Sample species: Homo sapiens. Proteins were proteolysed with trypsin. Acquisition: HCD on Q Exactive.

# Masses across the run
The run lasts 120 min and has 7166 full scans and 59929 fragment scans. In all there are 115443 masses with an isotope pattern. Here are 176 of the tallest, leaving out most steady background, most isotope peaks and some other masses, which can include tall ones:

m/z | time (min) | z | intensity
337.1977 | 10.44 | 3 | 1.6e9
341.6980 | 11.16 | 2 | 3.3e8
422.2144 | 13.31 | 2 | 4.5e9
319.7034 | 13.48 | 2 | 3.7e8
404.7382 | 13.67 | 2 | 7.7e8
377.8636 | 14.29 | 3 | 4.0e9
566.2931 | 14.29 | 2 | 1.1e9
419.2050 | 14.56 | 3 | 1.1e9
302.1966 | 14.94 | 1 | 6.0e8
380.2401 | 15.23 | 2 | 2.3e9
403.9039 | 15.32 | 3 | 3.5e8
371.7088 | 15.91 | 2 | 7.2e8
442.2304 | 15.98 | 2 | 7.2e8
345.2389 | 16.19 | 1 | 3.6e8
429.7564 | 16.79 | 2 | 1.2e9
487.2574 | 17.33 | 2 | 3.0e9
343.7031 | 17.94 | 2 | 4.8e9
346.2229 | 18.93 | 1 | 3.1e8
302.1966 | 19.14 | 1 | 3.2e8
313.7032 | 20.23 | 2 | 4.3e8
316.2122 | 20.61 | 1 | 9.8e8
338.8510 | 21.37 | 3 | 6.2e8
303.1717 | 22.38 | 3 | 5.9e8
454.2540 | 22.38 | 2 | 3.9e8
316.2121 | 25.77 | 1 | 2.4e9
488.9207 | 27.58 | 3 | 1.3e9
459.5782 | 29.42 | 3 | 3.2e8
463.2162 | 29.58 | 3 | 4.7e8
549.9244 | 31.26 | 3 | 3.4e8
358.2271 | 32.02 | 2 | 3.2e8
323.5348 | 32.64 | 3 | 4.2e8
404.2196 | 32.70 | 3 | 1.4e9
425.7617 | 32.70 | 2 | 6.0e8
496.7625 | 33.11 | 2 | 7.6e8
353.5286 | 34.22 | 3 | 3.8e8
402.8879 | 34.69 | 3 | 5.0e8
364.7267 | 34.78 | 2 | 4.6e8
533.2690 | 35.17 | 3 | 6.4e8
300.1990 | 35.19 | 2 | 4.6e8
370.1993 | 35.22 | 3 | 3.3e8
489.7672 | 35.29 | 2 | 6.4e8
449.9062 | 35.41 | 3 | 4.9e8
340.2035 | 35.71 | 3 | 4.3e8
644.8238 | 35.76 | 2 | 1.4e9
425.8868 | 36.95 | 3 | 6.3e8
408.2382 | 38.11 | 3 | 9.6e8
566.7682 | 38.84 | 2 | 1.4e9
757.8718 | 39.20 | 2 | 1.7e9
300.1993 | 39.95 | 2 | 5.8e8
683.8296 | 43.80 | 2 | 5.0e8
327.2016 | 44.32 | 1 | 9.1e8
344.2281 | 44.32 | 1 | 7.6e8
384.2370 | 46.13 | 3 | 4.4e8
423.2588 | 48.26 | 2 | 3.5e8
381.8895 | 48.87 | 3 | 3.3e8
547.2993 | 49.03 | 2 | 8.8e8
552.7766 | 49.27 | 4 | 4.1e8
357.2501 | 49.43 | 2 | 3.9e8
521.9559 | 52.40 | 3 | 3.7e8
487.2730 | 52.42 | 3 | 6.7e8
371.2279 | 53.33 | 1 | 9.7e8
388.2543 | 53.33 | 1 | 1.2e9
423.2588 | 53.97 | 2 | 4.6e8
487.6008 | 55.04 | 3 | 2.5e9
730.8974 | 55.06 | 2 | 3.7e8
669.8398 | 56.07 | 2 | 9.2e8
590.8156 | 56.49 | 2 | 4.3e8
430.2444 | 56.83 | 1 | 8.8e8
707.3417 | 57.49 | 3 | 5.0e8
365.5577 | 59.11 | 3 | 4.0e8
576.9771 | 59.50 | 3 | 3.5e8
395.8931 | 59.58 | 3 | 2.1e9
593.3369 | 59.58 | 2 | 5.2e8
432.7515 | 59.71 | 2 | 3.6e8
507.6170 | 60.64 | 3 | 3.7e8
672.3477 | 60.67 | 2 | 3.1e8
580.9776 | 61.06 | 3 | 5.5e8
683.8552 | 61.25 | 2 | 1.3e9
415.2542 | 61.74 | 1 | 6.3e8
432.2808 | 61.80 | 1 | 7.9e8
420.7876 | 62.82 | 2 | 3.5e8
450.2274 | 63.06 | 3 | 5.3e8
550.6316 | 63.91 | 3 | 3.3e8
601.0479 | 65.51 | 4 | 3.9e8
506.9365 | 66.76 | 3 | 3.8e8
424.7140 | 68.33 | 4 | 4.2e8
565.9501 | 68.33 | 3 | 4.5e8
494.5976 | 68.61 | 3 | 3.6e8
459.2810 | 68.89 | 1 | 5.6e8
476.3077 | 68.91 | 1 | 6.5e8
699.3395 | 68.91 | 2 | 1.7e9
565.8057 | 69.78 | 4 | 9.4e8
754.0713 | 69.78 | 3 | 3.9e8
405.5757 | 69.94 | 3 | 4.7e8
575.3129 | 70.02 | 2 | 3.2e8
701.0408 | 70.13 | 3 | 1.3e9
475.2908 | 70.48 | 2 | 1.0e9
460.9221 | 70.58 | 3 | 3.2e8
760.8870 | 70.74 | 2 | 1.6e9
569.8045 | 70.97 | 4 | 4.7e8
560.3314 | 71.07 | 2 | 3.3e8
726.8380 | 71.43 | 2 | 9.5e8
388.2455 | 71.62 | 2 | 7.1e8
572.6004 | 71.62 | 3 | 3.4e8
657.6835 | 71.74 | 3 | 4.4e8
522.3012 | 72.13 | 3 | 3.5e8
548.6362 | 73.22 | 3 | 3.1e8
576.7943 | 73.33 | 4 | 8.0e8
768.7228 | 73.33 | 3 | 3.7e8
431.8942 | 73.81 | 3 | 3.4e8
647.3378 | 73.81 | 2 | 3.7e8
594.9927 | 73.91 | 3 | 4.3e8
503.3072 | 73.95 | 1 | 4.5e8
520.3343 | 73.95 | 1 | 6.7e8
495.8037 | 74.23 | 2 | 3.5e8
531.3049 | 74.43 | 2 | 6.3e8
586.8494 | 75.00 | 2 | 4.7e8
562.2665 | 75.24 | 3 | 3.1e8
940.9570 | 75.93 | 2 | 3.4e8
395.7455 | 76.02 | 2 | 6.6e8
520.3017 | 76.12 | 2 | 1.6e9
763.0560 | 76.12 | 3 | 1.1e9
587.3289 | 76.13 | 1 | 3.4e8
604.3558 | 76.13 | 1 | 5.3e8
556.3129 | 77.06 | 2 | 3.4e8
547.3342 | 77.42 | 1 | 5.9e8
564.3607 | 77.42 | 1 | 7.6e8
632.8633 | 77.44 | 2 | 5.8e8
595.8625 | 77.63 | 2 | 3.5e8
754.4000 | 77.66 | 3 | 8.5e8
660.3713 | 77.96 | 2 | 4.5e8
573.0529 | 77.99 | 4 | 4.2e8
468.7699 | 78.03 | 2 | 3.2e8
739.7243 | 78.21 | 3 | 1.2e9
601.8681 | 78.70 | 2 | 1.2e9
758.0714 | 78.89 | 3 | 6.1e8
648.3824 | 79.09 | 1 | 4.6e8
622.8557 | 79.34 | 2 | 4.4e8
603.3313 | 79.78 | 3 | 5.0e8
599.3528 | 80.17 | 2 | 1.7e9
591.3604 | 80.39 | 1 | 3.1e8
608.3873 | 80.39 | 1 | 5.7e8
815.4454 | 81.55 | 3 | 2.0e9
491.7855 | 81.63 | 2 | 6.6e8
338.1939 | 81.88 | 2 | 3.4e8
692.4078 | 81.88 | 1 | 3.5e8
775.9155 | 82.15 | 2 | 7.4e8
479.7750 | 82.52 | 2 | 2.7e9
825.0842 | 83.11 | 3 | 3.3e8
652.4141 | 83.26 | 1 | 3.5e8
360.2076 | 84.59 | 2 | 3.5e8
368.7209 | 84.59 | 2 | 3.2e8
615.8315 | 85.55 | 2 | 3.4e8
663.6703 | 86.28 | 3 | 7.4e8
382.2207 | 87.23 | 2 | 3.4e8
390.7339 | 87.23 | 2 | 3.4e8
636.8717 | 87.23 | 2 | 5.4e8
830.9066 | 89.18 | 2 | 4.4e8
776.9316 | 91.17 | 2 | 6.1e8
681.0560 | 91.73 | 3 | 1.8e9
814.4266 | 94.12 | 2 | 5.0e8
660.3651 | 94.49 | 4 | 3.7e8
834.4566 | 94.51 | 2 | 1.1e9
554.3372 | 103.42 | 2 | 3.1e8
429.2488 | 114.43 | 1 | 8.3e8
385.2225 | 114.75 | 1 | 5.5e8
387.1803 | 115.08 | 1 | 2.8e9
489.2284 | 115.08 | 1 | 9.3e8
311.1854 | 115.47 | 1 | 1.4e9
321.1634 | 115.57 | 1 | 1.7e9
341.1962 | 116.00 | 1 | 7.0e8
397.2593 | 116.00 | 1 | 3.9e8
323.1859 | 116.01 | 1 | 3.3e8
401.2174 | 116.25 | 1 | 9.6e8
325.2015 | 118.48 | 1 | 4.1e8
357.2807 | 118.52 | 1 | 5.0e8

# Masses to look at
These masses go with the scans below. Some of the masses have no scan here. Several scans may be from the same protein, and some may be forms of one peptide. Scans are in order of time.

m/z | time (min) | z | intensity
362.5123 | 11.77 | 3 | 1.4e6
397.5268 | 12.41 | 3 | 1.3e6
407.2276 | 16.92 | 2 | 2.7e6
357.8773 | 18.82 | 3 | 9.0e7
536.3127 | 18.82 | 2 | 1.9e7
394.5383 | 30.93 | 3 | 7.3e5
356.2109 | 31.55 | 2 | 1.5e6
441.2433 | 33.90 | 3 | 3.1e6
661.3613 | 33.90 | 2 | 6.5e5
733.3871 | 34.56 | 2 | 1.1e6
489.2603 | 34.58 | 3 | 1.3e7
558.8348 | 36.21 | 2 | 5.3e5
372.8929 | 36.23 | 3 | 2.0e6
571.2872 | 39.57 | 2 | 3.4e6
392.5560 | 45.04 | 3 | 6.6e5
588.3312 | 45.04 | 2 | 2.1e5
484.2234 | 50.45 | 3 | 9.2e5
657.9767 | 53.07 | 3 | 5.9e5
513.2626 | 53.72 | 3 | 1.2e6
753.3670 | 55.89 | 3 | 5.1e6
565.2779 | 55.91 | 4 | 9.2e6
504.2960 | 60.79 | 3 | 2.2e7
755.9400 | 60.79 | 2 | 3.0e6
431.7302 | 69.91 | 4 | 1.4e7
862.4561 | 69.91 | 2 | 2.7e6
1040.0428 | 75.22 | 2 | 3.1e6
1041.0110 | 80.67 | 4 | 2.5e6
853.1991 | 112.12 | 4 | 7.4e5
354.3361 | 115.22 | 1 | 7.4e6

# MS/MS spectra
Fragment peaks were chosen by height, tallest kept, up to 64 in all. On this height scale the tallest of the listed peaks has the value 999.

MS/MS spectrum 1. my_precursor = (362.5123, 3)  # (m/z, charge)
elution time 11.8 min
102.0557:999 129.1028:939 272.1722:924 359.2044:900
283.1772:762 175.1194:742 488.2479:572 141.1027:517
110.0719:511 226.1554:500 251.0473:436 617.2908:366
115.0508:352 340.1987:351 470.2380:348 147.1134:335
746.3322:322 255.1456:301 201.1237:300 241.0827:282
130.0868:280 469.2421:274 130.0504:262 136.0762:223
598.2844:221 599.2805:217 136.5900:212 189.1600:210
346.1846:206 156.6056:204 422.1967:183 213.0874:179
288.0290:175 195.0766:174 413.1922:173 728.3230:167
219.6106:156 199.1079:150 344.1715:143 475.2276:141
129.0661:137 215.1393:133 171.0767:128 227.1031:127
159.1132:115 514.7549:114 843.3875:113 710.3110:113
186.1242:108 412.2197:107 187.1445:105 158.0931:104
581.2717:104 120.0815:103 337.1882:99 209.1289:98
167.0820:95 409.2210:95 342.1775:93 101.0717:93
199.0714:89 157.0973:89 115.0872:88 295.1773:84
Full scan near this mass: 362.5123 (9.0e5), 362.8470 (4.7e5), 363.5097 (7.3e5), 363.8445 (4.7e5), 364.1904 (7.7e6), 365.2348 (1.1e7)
Putative IDs:
#1 K(gg)PEEESPR (confident)
Peak labels: 102.0557 Imm-E, 136.5900 y2++, 158.0931 y1-NH3, 175.1194 y1, 255.1456 y2-NH3, 272.1722 y2, 340.1987 b2, 342.1775 y3-NH3, 359.2044 y3, 413.1922 y7-H2O++, 422.1967 y7++, 469.2421 b3, 470.2380 y4-H2O, 488.2479 y4, 598.2844 b4, 599.2805 y5-H2O, 617.2908 y5, 728.3230 y6-H2O, 746.3322 y6, 843.3875 y7

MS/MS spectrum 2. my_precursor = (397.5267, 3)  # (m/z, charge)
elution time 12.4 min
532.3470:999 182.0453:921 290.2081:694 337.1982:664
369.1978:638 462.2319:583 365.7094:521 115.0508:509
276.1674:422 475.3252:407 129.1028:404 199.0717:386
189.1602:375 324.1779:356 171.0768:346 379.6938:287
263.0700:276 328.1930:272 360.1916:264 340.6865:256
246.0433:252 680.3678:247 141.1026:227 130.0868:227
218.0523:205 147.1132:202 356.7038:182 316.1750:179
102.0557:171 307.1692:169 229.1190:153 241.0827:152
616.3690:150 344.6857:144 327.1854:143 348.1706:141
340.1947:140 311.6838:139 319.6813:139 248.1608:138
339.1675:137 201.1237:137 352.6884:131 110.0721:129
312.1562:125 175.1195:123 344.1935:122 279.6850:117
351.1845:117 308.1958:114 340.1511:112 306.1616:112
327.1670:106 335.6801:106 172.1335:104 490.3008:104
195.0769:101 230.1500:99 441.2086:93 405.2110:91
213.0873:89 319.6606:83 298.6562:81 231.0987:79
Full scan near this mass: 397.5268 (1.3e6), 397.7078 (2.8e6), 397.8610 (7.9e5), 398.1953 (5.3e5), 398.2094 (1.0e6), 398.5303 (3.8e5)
Putative IDs:
#1 EEVEK(gg)GETR (fairly confident)
Peak labels: 102.0557 a1, 175.1195 y1, 231.0987 a2, 241.0827 b2-H2O, 276.1674 y2, 340.1511 b3-H2O, 352.6884 y5++, 405.2110 y3, 462.2319 y4

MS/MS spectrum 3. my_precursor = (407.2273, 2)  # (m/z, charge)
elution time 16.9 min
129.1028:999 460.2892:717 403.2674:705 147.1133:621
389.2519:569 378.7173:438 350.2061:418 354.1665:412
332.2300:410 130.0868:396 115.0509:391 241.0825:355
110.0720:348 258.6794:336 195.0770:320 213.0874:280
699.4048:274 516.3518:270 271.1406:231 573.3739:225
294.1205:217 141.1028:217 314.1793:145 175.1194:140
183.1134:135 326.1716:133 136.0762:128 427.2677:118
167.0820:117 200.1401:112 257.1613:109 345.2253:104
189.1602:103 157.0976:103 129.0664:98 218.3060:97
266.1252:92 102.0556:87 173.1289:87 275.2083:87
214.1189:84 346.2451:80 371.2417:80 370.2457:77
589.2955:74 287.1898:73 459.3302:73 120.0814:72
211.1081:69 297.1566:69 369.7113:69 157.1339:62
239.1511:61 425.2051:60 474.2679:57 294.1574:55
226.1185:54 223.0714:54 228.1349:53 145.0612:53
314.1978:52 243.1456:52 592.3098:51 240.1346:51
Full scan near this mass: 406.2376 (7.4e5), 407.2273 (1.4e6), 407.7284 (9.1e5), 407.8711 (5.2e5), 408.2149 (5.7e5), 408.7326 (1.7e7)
Putative IDs:
#1 (pyro)-QELAKNK (tentative)
Peak labels: 102.0556 Imm-E, 129.1028 y1-H2O, 130.0868 y1-NH3, 147.1133 y1, 213.0874 a2, 223.0714 b2-H2O, 241.0825 b2, 243.1456 y2-H2O, 287.1898 y5++, 326.1716 a3, 354.1665 b3, 371.2417 y3-H2O, 389.2519 y3, 425.2051 b4, 427.2677 internal LAKN, 460.2892 y4, 573.3739 y5

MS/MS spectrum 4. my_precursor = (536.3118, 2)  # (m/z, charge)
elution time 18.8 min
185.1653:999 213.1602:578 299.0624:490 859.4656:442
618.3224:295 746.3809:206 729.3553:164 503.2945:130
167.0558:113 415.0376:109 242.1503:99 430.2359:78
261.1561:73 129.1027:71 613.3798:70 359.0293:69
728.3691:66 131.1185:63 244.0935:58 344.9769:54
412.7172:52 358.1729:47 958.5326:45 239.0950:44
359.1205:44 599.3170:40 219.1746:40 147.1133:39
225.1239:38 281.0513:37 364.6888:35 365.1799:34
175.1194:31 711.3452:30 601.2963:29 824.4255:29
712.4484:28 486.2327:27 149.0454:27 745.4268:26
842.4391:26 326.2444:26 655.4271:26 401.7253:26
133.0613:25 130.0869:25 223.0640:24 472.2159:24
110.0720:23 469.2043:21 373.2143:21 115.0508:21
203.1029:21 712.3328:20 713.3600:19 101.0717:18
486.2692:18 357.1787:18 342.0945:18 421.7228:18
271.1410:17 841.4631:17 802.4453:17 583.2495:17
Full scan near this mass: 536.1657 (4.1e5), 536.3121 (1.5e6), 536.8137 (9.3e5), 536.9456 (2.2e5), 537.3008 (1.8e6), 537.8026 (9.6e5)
Putative IDs:
#1 LVIQDK(gg)NK (confident)
Peak labels: 101.0717 Imm-Q, 129.1027 y1-H2O, 130.0869 y1-NH3, 147.1133 y1, 185.1653 a2, 213.1602 b2, 242.1503 internal IQ, 244.0935 internal QD, 261.1561 y2, 326.2444 b3, 357.1787 internal IQD, 358.1729 internal DK(gg), 364.6888 y5-H2O++, 365.1799 y5-NH3++, 421.7228 y6-NH3++, 430.2359 y6++, 472.2159 internal DK(gg)N, 486.2327 internal QDK(gg), 486.2692 y3-NH3, 503.2945 y3, 599.3170 internal IQDK(gg), 601.2963 y4-NH3, 618.3224 y4, 728.3691 y5-H2O, 729.3553 y5-NH3, 746.3809 y5, 842.4391 y6-NH3, 859.4656 y6, 958.5326 y7

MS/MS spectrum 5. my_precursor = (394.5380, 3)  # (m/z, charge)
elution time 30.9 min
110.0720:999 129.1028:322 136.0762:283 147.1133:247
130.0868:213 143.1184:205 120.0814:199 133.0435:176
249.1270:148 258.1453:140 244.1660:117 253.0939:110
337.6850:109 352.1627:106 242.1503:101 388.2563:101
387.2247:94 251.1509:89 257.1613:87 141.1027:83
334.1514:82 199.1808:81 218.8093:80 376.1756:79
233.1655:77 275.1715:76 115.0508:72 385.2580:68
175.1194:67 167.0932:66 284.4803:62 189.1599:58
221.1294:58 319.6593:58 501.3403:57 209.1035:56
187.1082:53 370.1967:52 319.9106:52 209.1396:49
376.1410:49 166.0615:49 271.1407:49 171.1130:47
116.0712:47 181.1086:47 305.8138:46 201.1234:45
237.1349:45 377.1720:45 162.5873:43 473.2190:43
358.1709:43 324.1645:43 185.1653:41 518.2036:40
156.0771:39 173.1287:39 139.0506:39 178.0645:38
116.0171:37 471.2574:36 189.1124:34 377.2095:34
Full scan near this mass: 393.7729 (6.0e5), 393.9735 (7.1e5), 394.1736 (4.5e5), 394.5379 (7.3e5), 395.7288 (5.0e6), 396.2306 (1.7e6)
Putative IDs:
#1 DK(gg)C(cam)YLIQK (fairly confident)
Peak labels: 129.1028 y1-H2O, 130.0868 y1-NH3, 133.0435 Imm-C(cam), 136.0762 Imm-Y, 147.1133 y1, 257.1613 y2-H2O, 258.1453 y2-NH3, 275.1715 y2, 358.1709 b2, 388.2563 y3, 501.3403 y4, 518.2036 b3

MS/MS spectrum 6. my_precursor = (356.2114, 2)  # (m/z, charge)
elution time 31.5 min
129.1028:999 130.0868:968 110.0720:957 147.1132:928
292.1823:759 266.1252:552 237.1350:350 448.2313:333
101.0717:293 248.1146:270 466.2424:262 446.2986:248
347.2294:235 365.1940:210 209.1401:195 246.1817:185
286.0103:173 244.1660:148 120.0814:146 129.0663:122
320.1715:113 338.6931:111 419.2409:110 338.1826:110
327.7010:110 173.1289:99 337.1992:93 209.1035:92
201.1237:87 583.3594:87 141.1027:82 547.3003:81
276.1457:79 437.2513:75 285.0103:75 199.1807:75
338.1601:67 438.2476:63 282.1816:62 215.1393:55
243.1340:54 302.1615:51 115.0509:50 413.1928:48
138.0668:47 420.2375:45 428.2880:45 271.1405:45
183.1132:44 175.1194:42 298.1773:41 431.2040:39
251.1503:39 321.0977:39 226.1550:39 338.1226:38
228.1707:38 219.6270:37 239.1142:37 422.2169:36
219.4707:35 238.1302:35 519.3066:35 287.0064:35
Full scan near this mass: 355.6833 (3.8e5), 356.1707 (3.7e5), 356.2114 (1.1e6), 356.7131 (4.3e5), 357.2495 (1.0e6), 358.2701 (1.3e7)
Putative IDs:
#1 GAHVSLK (doubtful)
Peak labels: 101.0717 a2, 110.0720 Imm-H, 129.0663 b2, 129.1028 y1-H2O, 130.0868 y1-NH3, 147.1132 y1, 173.1289 internal SL-CO, 183.1132 internal SL-H2O, 201.1237 internal SL, 209.1035 internal AH, 209.1401 internal HV-CO, 215.1393 y4-NH3++, 237.1350 internal HV, 238.1302 a3, 248.1146 b3-H2O, 266.1252 b3, 292.1823 y5++, 327.7010 y6++, 337.1992 a4, 347.2294 y3, 365.1940 b4, 428.2880 y4-H2O, 437.2513 internal HVSL, 446.2986 y4, 547.3003 b6-H2O, 583.3594 y5

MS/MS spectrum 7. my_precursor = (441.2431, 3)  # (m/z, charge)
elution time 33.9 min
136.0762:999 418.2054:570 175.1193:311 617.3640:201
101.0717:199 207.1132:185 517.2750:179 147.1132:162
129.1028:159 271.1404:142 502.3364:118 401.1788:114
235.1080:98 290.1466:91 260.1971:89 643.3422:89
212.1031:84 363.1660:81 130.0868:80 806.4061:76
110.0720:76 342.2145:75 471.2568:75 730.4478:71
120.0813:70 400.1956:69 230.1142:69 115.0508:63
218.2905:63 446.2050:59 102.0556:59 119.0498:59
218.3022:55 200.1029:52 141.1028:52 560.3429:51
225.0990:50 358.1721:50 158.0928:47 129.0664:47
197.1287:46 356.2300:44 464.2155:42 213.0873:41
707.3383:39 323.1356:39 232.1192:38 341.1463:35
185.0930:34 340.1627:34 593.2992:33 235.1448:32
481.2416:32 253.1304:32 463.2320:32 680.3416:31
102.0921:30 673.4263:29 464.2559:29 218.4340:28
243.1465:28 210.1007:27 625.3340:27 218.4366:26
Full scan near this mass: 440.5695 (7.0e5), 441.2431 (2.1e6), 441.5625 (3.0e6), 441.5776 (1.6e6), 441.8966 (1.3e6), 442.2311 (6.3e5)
Putative IDs:
#1 YAQTQLDK(gg)LK (confident)
Peak labels: 101.0717 Imm-Q, 129.1028 y1-H2O, 130.0868 y1-NH3, 136.0762 Imm-Y, 147.1132 y1, 207.1132 a2, 235.1080 b2, 260.1971 y2, 340.1627 internal QTQ-H2O, 358.1721 internal QTQ, 363.1660 b3, 446.2050 b4-H2O, 464.2155 b4, 471.2568 internal LDK(gg), 502.3364 y3, 617.3640 y4, 730.4478 y5

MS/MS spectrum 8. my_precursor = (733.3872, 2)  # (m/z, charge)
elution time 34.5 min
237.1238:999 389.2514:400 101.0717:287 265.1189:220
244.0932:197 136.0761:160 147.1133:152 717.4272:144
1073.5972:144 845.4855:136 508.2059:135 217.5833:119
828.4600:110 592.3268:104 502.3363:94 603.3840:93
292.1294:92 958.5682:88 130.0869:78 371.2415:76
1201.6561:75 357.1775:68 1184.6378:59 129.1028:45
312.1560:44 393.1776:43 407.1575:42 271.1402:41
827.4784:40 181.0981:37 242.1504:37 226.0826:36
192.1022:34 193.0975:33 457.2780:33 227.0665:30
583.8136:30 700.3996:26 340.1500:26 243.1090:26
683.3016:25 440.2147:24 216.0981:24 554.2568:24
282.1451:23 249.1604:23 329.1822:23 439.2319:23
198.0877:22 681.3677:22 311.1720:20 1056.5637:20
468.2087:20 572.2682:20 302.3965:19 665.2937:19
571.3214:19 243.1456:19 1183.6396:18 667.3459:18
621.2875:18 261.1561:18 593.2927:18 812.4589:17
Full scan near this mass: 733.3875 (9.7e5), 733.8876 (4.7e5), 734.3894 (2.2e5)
Putative IDs:
#1 TYQDIQNTIK(gg)K (confident)
Peak labels: 101.0717 Imm-Q, 129.1028 y1-H2O, 130.0869 y1-NH3, 136.0761 Imm-Y, 147.1133 y1, 198.0877 internal NT-H2O, 216.0981 internal NT, 237.1238 a2, 242.1504 internal IQ, 243.1090 internal QN, 244.0932 internal QD, 265.1189 b2, 292.1294 internal YQ, 311.1720 internal NTI-H2O, 329.1822 internal NTI, 357.1775 internal QDI, 371.2415 y2-H2O, 389.2514 y2, 393.1776 b3, 407.1575 internal YQD, 457.2780 internal TIK(gg), 502.3363 y3, 508.2059 b4, 571.3214 internal NTIK(gg), 592.3268 y9-H2O++, 593.2927 a5, 603.3840 y4, 621.2875 b5, 700.3996 y5-NH3, 717.4272 y5, 827.4784 y6-H2O, 828.4600 y6-NH3, 845.4855 y6, 958.5682 y7, 1056.5637 y8-NH3, 1073.5972 y8, 1183.6396 y9-H2O, 1184.6378 y9-NH3, 1201.6561 y9

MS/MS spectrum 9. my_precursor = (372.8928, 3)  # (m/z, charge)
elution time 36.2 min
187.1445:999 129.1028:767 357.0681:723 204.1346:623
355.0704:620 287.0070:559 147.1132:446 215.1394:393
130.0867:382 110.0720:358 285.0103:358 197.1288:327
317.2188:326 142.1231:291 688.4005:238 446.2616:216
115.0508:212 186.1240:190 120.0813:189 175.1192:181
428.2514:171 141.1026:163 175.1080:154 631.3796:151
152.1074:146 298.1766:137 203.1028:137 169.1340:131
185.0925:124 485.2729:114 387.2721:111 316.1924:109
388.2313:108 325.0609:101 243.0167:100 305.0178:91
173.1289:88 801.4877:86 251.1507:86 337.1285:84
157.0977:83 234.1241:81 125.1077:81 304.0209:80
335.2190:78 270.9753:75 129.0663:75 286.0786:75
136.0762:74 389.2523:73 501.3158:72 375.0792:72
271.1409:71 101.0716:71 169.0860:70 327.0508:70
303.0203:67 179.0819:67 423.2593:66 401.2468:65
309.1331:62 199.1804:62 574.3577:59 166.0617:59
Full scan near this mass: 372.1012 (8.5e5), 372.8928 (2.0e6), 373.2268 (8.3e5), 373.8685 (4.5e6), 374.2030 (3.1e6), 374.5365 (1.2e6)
Putative IDs:
#1 LTTLK(gg)EIGK (confident)
Peak labels: 129.1028 y1-H2O, 130.0867 y1-NH3, 147.1132 y1, 186.1240 y2-H2O, 187.1445 a2, 197.1288 b2-H2O, 204.1346 y2, 215.1394 b2, 298.1766 b3-H2O, 317.2188 y3, 401.2468 y6++, 428.2514 y4-H2O, 446.2616 y4, 485.2729 internal LK(gg)E, 688.4005 y5, 801.4877 y6

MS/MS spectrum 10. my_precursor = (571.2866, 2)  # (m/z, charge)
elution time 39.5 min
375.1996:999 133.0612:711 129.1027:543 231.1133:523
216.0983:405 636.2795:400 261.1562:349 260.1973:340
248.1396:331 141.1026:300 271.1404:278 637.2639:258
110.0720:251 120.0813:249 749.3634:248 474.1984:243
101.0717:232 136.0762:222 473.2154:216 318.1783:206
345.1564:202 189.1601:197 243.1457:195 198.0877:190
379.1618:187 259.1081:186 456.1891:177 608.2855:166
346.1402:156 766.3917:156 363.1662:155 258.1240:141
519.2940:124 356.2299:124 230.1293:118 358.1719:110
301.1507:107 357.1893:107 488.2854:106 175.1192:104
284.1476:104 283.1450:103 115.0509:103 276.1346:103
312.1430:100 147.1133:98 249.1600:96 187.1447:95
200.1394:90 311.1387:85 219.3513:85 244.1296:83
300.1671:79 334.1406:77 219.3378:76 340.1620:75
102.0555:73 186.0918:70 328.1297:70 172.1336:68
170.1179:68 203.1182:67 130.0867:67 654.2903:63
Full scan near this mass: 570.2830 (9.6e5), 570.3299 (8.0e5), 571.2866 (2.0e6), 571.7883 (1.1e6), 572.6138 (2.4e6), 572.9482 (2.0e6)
Putative IDs:
#1 QFSQYIK(gg)N (confident)
Peak labels: 101.0717 a1, 115.0509 y1-H2O, 120.0813 Imm-F, 133.0612 y1, 136.0762 Imm-Y, 198.0877 internal SQ-H2O, 216.0983 internal SQ, 248.1396 a2, 258.1240 b2-H2O, 259.1081 b2-NH3, 276.1346 b2, 345.1564 b3-H2O, 346.1402 b3-NH3, 356.2299 internal IK(gg), 357.1893 y2-H2O, 358.1719 y2-NH3, 363.1662 b3, 375.1996 y2, 379.1618 internal SQY, 473.2154 b4-H2O, 474.1984 b4-NH3, 488.2854 y3, 519.2940 internal YIK(gg), 636.2795 b5-H2O, 637.2639 b5-NH3, 654.2903 b5, 749.3634 b6-H2O

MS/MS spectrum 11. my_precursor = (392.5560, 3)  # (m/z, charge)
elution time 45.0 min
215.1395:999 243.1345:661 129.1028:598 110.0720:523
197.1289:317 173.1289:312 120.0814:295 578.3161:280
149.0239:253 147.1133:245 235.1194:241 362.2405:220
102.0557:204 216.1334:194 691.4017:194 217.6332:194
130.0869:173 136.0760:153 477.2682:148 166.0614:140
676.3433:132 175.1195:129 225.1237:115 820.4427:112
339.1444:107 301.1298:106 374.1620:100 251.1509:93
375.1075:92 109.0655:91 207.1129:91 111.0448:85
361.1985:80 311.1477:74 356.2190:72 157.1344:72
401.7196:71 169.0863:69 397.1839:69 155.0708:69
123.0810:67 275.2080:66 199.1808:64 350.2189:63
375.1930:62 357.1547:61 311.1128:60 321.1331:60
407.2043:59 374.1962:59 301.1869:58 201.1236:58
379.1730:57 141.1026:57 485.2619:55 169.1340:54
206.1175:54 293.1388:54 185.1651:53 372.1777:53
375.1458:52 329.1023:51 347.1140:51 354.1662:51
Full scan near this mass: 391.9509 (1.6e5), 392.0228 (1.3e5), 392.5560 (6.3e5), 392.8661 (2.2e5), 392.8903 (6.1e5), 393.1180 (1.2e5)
Putative IDs:
#1 LELEITDSKK (confident)
Peak labels: 102.0557 Imm-E, 129.1028 y1-H2O, 130.0869 y1-NH3, 147.1133 y1, 215.1395 a2, 225.1237 b2-H2O, 243.1345 b2, 275.2080 y2, 354.1662 internal ELE-H2O, 356.2190 b3, 362.2405 y3, 372.1777 internal ELE, 401.7196 y7-H2O++, 477.2682 y4, 485.2619 b4, 578.3161 y5, 691.4017 y6, 820.4427 y7

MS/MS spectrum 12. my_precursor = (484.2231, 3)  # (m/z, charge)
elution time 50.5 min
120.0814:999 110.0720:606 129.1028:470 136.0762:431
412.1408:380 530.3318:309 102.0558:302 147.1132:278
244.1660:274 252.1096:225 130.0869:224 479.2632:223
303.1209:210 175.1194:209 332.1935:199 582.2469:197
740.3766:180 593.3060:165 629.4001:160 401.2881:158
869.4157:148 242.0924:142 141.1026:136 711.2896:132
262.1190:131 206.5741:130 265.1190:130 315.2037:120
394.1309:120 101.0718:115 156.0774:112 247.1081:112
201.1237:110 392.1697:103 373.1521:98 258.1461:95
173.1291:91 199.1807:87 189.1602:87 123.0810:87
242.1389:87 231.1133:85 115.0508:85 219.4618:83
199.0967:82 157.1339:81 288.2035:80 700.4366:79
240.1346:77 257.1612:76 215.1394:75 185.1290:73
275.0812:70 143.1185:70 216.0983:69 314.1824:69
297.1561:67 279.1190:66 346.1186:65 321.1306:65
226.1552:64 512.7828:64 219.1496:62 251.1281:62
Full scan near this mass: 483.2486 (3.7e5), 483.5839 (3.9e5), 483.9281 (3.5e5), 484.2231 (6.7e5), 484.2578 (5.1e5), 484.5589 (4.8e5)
Putative IDs: not identified

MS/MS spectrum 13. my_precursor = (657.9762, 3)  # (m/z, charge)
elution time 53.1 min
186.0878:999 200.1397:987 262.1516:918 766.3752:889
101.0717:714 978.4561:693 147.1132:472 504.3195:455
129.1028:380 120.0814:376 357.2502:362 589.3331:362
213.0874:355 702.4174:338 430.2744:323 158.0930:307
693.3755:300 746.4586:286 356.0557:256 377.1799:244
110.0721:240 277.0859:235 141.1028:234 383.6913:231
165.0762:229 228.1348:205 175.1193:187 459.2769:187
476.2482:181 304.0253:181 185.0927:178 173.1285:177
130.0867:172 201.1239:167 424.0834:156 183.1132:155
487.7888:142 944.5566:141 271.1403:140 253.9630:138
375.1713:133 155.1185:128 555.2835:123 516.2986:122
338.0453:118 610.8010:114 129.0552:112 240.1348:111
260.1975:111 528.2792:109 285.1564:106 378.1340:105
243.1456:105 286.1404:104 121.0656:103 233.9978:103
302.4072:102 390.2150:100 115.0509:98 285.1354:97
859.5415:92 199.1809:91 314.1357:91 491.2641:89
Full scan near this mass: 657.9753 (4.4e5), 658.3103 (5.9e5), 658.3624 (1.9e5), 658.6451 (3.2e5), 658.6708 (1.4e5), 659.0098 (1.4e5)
Putative IDs:
#1 NIM(ox)ETFK(gg)PDPNSSSFK (fairly confident)
Peak labels: 120.0814 Imm-F, 129.1028 y1-H2O, 130.0867 y1-NH3, 147.1132 y1, 200.1397 a2, 228.1348 b2, 375.1713 b3, 378.1340 internal M(ox)ET, 383.6913 y7++, 491.2641 internal TFK(gg), 555.2835 y5, 610.8010 y10++, 766.3752 y7, 978.4561 y9

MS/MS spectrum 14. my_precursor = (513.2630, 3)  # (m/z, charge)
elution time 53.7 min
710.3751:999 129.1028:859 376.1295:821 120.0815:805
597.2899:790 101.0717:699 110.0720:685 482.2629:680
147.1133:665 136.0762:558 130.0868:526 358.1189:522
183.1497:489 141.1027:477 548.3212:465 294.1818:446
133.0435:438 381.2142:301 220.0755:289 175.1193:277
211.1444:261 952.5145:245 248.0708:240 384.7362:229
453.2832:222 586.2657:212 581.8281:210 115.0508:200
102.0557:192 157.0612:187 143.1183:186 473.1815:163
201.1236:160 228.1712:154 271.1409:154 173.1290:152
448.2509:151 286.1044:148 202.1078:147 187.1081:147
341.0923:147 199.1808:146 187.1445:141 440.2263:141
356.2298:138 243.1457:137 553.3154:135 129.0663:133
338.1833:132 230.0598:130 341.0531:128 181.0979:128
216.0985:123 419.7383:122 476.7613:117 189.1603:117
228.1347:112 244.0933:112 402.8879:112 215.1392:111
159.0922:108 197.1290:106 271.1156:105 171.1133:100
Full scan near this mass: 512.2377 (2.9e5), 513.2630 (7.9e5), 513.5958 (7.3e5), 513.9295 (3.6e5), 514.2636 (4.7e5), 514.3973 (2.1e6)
Putative IDs:
#1 C(cam)SQPLK(gg)LDTSFK (confident)
Peak labels: 101.0717 Imm-Q, 120.0815 Imm-F, 129.1028 y1-H2O, 130.0868 y1-NH3, 133.0435 a1, 147.1133 y1, 183.1497 internal PL-CO, 211.1444 internal PL, 216.0985 internal SQ, 220.0755 a2, 230.0598 b2-H2O, 248.0708 b2, 294.1818 y2, 356.2298 internal LK(gg), 358.1189 b3-H2O, 376.1295 b3, 381.2142 y3, 453.2832 internal PLK(gg), 473.1815 b4, 476.7613 y7++, 482.2629 y4, 581.8281 y9++, 586.2657 b5, 597.2899 y5, 710.3751 y6, 952.5145 y7

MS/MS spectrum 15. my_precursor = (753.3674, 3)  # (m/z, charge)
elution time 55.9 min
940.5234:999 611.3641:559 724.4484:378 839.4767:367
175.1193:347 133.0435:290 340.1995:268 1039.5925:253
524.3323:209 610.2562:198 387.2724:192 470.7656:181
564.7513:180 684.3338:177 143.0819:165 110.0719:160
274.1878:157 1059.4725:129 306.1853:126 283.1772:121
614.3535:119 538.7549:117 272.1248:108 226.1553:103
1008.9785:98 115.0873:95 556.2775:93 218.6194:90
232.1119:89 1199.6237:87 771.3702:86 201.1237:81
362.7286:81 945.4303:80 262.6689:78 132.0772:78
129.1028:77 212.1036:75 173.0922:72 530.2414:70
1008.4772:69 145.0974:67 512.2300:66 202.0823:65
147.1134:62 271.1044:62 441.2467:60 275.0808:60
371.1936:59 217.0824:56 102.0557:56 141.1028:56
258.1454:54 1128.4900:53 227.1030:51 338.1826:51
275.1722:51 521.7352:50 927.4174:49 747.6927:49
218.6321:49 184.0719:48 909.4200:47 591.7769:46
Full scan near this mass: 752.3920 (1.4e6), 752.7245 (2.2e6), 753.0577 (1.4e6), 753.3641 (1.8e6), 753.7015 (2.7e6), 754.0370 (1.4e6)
Putative IDs:
#1 K(gg)PTDGASSSNC(cam)VTDISHLVR (confident)
Peak labels: 110.0719 Imm-H, 133.0435 Imm-C(cam), 175.1193 y1, 184.0719 internal SN-H2O, 201.1237 internal VT, 202.0823 internal SN, 217.0824 internal TD, 262.6689 y4++, 274.1878 y2, 275.0808 internal NC(cam), 306.1853 y5++, 338.1826 internal ISH, 340.1995 b2, 362.7286 y6++, 387.2724 y3, 441.2467 b3, 470.7656 y8++, 524.3323 y4, 530.2414 b10++, 556.2775 b4, 610.2562 b11++, 611.3641 y5, 684.3338 b6, 724.4484 y6, 747.6927 p-NH3+++, 771.3702 b7, 839.4767 y7, 909.4200 y17++, 927.4174 b9-H2O, 940.5234 y8, 945.4303 b9, 1008.4772 y19++, 1008.9785 y19++ isotope, 1039.5925 y9, 1059.4725 b10, 1199.6237 y10

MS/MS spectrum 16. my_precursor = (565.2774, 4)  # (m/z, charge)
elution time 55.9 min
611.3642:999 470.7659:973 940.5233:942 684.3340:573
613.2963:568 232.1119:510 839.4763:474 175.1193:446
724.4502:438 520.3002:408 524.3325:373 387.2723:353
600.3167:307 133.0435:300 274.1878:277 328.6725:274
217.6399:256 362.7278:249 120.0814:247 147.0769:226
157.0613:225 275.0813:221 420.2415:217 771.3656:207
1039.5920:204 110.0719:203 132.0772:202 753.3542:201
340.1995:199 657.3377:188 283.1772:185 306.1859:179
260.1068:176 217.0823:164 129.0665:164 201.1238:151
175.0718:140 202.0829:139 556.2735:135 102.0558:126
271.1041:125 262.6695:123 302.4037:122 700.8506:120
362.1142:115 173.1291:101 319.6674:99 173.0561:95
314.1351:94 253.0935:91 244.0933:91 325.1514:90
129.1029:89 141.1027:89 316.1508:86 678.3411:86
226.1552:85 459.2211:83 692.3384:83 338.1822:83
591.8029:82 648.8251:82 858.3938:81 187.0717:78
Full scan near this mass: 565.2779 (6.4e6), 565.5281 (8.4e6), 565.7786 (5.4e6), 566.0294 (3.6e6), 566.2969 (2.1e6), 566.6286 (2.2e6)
The same neutral mass as scan 15, at another charge and at about the same time. Recurring here: that scan's y5, y5++, y6, y6++, y7, y8, y8++ and y9.
Putative IDs:
#1 K(gg)PTDGASSSNC(cam)VTDISHLVR (fairly confident)
#2 PK(gg)TDGASSSNC(cam)VTDISHLVR (doubtful)
Peak labels (best match): 110.0719 Imm-H, 129.0665 internal GA, 133.0435 Imm-C(cam), 147.0769 internal SS-CO, 157.0613 internal SS-H2O, 173.0561 internal DG, 173.1291 internal VT-CO, 175.0718 internal SS, 175.1193 y1, 201.1238 internal VT, 202.0829 internal SN, 217.0823 internal TD, 232.1119 internal C(cam)V-CO, 244.0933 internal DGA, 260.1068 internal C(cam)V, 262.6695 y4++, 274.1878 y2, 275.0813 internal NC(cam), 306.1859 y5++, 314.1351 internal PTD, 316.1508 internal VTD, 338.1822 internal ISH, 340.1995 b2, 362.1142 internal SNC(cam), 362.7278 y6++, 387.2723 y3, 420.2415 y7++, 470.7659 y8++, 520.3002 y9++, 524.3325 y4, 556.2735 b4, 591.8029 y10-NH3++, 600.3167 y10++, 611.3642 y5, 613.2963 b5, 648.8251 y11-NH3++, 657.3377 y11++, 684.3340 b6, 692.3384 y12-NH3++, 700.8506 y12++, 724.4502 y6, 753.3542 b7-H2O, 771.3656 b7, 839.4763 y7, 858.3938 b8, 940.5233 y8, 1039.5920 y9

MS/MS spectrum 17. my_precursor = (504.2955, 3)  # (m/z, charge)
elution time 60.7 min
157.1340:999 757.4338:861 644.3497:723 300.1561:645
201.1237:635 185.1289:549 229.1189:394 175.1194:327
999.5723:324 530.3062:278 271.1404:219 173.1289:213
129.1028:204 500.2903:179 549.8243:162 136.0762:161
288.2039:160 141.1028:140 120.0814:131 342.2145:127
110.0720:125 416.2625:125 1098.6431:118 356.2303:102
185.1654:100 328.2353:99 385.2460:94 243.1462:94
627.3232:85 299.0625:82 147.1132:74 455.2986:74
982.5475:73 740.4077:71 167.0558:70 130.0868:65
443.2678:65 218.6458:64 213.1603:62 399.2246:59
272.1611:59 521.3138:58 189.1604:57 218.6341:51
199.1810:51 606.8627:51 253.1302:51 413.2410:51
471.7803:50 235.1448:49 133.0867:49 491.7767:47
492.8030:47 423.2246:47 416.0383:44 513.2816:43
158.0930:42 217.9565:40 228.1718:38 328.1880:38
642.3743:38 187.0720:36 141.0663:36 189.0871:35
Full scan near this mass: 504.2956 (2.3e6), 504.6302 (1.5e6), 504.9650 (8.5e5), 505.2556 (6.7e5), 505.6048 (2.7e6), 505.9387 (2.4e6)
Putative IDs:
#1 LADIVK(gg)INNQLR (confident)
Peak labels: 157.1340 a2, 158.0930 y1-NH3, 175.1194 y1, 185.1289 b2, 185.1654 internal IV-CO, 187.0720 internal AD, 201.1237 internal DI-CO, 213.1603 internal IV, 229.1189 internal DI, 272.1611 a3, 288.2039 y2, 300.1561 b3, 328.1880 internal DIV, 328.2353 internal K(gg)I-CO, 342.2145 internal VK(gg), 356.2303 internal K(gg)I, 385.2460 a4, 399.2246 internal ADIV, 413.2410 b4, 416.2625 y3, 455.2986 internal IVK(gg), 491.7767 y7-NH3++, 500.2903 y7++, 513.2816 y4-NH3, 530.3062 y4, 549.8243 y8++, 627.3232 y5-NH3, 644.3497 y5, 740.4077 y6-NH3, 757.4338 y6, 982.5475 y7-NH3, 999.5723 y7, 1098.6431 y8

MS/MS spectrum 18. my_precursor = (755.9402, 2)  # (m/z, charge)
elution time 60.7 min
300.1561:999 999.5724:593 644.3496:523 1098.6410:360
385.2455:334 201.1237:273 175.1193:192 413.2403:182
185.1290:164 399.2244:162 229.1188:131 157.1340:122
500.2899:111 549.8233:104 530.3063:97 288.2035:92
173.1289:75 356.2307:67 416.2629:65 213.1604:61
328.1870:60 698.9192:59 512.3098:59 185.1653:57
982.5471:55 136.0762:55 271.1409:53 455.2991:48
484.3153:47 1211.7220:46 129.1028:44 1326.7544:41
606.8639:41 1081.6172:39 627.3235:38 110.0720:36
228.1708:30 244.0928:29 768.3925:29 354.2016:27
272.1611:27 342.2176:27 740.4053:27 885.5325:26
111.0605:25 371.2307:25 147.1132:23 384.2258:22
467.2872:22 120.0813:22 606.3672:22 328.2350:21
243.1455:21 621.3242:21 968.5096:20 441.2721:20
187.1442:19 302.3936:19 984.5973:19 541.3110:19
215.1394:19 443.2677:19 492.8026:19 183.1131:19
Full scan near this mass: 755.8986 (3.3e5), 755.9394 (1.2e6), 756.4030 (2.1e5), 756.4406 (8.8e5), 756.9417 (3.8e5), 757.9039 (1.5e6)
The same neutral mass as scan 17, at another charge and at about the same time. The peaks in common include scan 17's y2, y3, y4, y5, y7, y7++, y8 and y8++.
Putative IDs:
#1 LADIVK(gg)INNQLR (confident)
Peak labels: 157.1340 a2, 175.1193 y1, 185.1290 b2, 185.1653 internal IV-CO, 201.1237 internal DI-CO, 213.1604 internal IV, 229.1188 internal DI, 272.1611 a3, 288.2035 y2, 300.1561 b3, 328.1870 internal DIV, 328.2350 internal K(gg)I-CO, 342.2176 internal VK(gg), 356.2307 internal K(gg)I, 385.2455 a4, 399.2244 internal ADIV, 413.2403 b4, 416.2629 y3, 455.2991 internal IVK(gg), 484.3153 a5, 500.2899 y7++, 512.3098 b5, 530.3063 y4, 541.3110 y8-NH3++, 549.8233 y8++, 606.3672 y9++, 627.3235 y5-NH3, 644.3496 y5, 740.4053 y6-NH3, 982.5471 y7-NH3, 999.5724 y7, 1081.6172 y8-NH3, 1098.6410 y8, 1211.7220 y9, 1326.7544 y10

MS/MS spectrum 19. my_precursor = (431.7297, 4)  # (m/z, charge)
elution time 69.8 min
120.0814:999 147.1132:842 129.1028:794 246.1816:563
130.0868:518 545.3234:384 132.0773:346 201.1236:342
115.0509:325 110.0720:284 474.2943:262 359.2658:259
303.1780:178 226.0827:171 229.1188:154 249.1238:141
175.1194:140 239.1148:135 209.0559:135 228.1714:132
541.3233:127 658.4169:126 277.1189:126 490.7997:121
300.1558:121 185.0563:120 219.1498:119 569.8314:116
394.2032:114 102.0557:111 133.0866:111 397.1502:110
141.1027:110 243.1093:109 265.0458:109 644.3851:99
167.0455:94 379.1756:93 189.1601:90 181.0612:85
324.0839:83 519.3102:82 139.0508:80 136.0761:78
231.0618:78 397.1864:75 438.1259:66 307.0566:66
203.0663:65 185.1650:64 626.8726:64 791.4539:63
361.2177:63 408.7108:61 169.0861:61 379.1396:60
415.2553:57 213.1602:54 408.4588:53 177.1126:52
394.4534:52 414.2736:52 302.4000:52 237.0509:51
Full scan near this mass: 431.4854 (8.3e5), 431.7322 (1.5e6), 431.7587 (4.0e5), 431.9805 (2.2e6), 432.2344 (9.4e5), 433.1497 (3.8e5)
Putative IDs:
#1 NQDDLTHK(gg)LADIVK (confident)
Peak labels: 110.0720 Imm-H, 129.1028 y1-H2O, 130.0868 y1-NH3, 147.1132 y1, 226.0827 b2-NH3, 228.1714 y2-H2O, 243.1093 b2, 246.1816 y2, 300.1558 internal LAD, 359.2658 y3, 474.2943 y4, 519.3102 y8++, 569.8314 y9++, 658.4169 y6

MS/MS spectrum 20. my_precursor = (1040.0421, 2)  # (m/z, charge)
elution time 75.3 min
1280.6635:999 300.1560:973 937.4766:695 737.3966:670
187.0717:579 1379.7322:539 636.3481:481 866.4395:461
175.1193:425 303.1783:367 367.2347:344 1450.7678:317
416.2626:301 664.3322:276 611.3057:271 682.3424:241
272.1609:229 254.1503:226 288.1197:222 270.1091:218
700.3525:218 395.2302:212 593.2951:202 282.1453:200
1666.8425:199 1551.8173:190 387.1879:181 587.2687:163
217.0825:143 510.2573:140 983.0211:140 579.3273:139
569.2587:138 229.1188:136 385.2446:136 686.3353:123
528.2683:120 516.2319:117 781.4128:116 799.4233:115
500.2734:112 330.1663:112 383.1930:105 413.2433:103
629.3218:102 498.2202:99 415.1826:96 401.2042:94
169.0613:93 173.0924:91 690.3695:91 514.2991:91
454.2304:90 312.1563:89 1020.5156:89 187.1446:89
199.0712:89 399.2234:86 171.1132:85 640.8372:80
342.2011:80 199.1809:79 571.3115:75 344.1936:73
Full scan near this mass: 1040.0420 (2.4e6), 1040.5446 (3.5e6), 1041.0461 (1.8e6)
Putative IDs:
#1 EGLIDTAVK(gg)TAETGYIQR (confident)
Peak labels: 169.0613 b2-H2O, 171.1132 internal GL, 173.0924 internal TA, 175.1193 y1, 187.0717 b2, 199.0712 internal DT-H2O, 217.0825 internal DT, 229.1188 internal ID, 270.1091 internal DTA-H2O, 272.1609 a3, 282.1453 b3-H2O, 288.1197 internal DTA, 300.1560 b3, 303.1783 y2, 312.1563 internal IDT-H2O, 330.1663 internal IDT, 342.2011 internal LID, 344.1936 internal K(gg)T, 385.2446 a4, 387.1879 internal DTAV, 395.2302 b4-H2O, 399.2234 internal GLID, 401.2042 internal IDTA, 413.2433 b4, 416.2626 y3, 500.2734 a5, 510.2573 b5-H2O, 514.2991 internal TAVK(gg), 528.2683 b5, 579.3273 y4, 611.3057 b6-H2O, 629.3218 b6, 636.3481 y5, 640.8372 y10++, 682.3424 b7-H2O, 690.3695 y11++, 700.3525 b7, 737.3966 y6, 781.4128 b8-H2O, 799.4233 b8, 866.4395 y7, 937.4766 y8, 1020.5156 y9-H2O, 1280.6635 y10, 1379.7322 y11, 1450.7678 y12, 1551.8173 y13, 1666.8425 y14

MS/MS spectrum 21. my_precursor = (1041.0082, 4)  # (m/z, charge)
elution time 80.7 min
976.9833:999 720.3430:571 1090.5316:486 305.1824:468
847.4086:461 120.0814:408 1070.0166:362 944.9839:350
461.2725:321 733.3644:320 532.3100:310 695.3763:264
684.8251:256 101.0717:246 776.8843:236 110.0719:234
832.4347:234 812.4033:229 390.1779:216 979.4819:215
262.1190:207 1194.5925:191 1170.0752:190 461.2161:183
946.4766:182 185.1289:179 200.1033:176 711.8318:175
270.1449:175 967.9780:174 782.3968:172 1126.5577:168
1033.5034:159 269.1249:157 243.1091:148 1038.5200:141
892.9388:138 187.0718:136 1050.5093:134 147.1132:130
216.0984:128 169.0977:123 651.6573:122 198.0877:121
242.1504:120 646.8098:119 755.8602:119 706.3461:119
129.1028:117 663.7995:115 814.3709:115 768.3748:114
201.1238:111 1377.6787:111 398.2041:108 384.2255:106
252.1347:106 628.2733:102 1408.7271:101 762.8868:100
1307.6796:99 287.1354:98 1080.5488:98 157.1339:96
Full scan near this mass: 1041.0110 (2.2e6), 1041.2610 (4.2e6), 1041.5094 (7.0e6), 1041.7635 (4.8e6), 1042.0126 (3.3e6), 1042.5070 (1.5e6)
Putative IDs:
#1 FNQAIAHPGEM(ox)VGALAAQSLGEPATQM(ox)TLNTFHYAGVSAK (confident)
Peak labels: 101.0717 Imm-Q, 110.0719 Imm-H, 120.0814 Imm-F, 129.1028 y1-H2O, 147.1132 y1, 157.1339 internal AI-CO, 169.0977 internal PA, 185.1289 internal AI, 187.0718 internal GE, 198.0877 internal QS-H2O, 200.1033 internal QA, 201.1238 y2-NH3, 216.0984 internal QS, 242.1504 internal GAL, 243.1091 internal NQ, 252.1347 internal PAT-H2O, 262.1190 b2, 269.1249 internal AQS-H2O, 270.1449 internal PAT, 287.1354 internal AQS, 305.1824 y3, 384.2255 internal QAIA, 390.1779 b3, 398.2041 internal PATQ, 461.2161 b4, 461.2725 y5, 532.3100 y6, 651.6573 y18+++, 684.8251 b13++, 695.3763 y7, 711.8318 b14-NH3++, 720.3430 b14++, 768.3748 b15-NH3++, 776.8843 b15++, 782.3968 b7, 812.4033 b16++, 832.4347 y8, 892.9388 y16++, 944.9839 y18-CH4SO++, 967.9780 y18-H2O++, 976.9833 y18++, 1070.0166 y20++, 1080.5488 y10, 1126.5577 y21++, 1170.0752 y22++, 1194.5925 y11, 1307.6796 y12, 1408.7271 y13
Another precursor seems to contribute: TEQGGAHFSVSSLAEGSVTSVGSVNPAENFR, charge 3, m/z 1041.17; its peaks: 733.3644 y6, 847.4086 y7, 946.4766 y8, 1033.5034 y9, 1090.5316 y10, 1377.6787 y13

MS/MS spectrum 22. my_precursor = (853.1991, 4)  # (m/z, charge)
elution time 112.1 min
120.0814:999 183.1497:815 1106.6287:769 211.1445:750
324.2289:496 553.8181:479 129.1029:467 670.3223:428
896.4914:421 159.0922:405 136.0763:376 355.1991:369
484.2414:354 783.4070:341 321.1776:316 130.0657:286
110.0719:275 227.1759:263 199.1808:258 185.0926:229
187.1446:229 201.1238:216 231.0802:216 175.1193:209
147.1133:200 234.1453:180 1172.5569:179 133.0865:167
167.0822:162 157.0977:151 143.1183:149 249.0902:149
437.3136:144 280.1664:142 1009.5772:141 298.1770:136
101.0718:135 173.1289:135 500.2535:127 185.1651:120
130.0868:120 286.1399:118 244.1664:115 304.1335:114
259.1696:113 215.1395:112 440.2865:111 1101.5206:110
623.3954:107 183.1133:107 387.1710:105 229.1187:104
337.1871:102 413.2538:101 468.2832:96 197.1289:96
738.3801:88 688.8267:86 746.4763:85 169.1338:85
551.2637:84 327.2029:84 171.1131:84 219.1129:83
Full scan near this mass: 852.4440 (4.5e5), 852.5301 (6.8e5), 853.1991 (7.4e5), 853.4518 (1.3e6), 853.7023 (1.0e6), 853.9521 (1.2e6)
Putative IDs:
#1 FSPHFLDWAAFGVM(ox)TLPSIGIPLLLWYSSK (fairly confident)
Peak labels: 110.0719 Imm-H, 120.0814 Imm-F, 129.1029 y1-H2O, 130.0868 y1-NH3, 136.0763 Imm-Y, 143.1183 internal IG-CO, 147.1133 y1, 157.0977 internal GV, 159.0922 Imm-W, 167.0822 internal SP-H2O, 171.1131 internal IG, 173.1289 internal SI-CO, 183.1133 internal SI-H2O, 183.1497 internal LP-CO, 185.0926 internal SP, 187.1446 internal TL-CO, 197.1289 internal TL-H2O, 199.1808 internal LL-CO, 201.1238 internal SI, 211.1445 internal LP, 215.1395 internal TL, 219.1129 internal AF, 227.1759 internal LL, 229.1187 internal LD, 231.0802 internal M(ox)T-H2O, 234.1453 y2, 249.0902 internal M(ox)T, 280.1664 internal LPS-H2O, 298.1770 internal LPS, 304.1335 internal GVM(ox), 321.1776 y3, 324.2289 internal IPL, 355.1991 internal PSIG, 413.2538 internal LLW, 437.3136 internal IPLL, 468.2832 internal PSIGI, 484.2414 y4, 551.2637 b9++, 553.8181 y9++, 623.3954 internal PLLLW, 670.3223 y5, 688.8267 b12++, 783.4070 y6, 896.4914 y7, 1009.5772 y8, 1101.5206 b9, 1106.6287 y9, 1172.5569 b10

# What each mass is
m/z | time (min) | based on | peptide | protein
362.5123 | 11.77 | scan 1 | K(gg)PEEESPR | NASP
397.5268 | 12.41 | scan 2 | EEVEK(gg)GETR | BECN1
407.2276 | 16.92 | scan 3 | (pyro)-QELAKNK (only a guess) | TIMM44, if the peptide is right
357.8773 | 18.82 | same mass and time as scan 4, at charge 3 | LVIQDK(gg)NK | RPL5
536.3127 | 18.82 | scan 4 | LVIQDK(gg)NK | RPL5
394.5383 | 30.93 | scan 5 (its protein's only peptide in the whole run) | DK(gg)C(cam)YLIQK | TMC7 (rests on one peptide)
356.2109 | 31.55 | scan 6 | GAHVSLK (only a guess) | -
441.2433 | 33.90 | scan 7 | YAQTQLDK(gg)LK | BECN1
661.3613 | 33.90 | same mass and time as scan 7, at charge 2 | YAQTQLDK(gg)LK | BECN1
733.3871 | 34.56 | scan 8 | TYQDIQNTIK(gg)K | POLR2A
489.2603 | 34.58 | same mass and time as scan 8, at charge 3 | TYQDIQNTIK(gg)K | POLR2A
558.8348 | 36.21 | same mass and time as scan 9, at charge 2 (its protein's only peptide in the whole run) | LTTLK(gg)EIGK | NGLY1 (rests on one peptide)
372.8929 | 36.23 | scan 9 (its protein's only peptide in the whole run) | LTTLK(gg)EIGK | NGLY1 (rests on one peptide)
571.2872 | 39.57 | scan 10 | QFSQYIK(gg)N | RPL5
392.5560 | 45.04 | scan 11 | LELEITDSKK | USO1
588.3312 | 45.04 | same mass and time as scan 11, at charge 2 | LELEITDSKK | USO1
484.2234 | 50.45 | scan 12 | unknown | -
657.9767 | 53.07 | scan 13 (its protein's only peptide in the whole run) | NIM(ox)ETFK(gg)PDPNSSSFK | TRAF5 (rests on one peptide)
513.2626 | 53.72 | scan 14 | C(cam)SQPLK(gg)LDTSFK | BECN1
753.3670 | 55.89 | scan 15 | K(gg)PTDGASSSNC(cam)VTDISHLVR | NASP
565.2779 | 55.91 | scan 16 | K(gg)PTDGASSSNC(cam)VTDISHLVR | NASP
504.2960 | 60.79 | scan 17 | LADIVK(gg)INNQLR | POLR2A
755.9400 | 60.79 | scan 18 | LADIVK(gg)INNQLR | POLR2A
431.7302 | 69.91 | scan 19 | NQDDLTHK(gg)LADIVK | POLR2A
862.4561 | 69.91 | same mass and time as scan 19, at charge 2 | NQDDLTHK(gg)LADIVK | POLR2A
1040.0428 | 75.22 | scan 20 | EGLIDTAVK(gg)TAETGYIQR | POLR2A
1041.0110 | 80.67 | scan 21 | FNQAIAHPGEM(ox)VGALAAQSLGEPATQM(ox)TLNTFHYAGVSAK | POLR2A
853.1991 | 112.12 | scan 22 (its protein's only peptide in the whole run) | FSPHFLDWAAFGVM(ox)TLPSIGIPLLLWYSSK | SSR2 (rests on one peptide)
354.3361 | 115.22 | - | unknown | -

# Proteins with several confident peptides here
- Scans 1, 15 and 16: 2 peptides of Nuclear autoantigenic sperm protein (NASP, P49321). These scans cover residues 698-717 and 721-728 of its 788 residues.
- Scans 2, 7 and 14: 3 peptides of Beclin-1 (BECN1, Q14457). These scans cover residues 21-32, 256-265 and 381-389 of its 450 residues.
- Scans 4 and 10: 2 peptides of Large ribosomal subunit protein uL18 (RPL5, P46777). These scans cover residues 36-43 and 222-229 of its 297 residues.
- Scans 8, 17, 18, 19, 20 and 21: 5 peptides of DNA-directed RNA polymerase II subunit RPB1 (POLR2A, P24928). These scans cover residues 272-291, 698-708, 845-862 and 1076-1115 of its 1970 residues.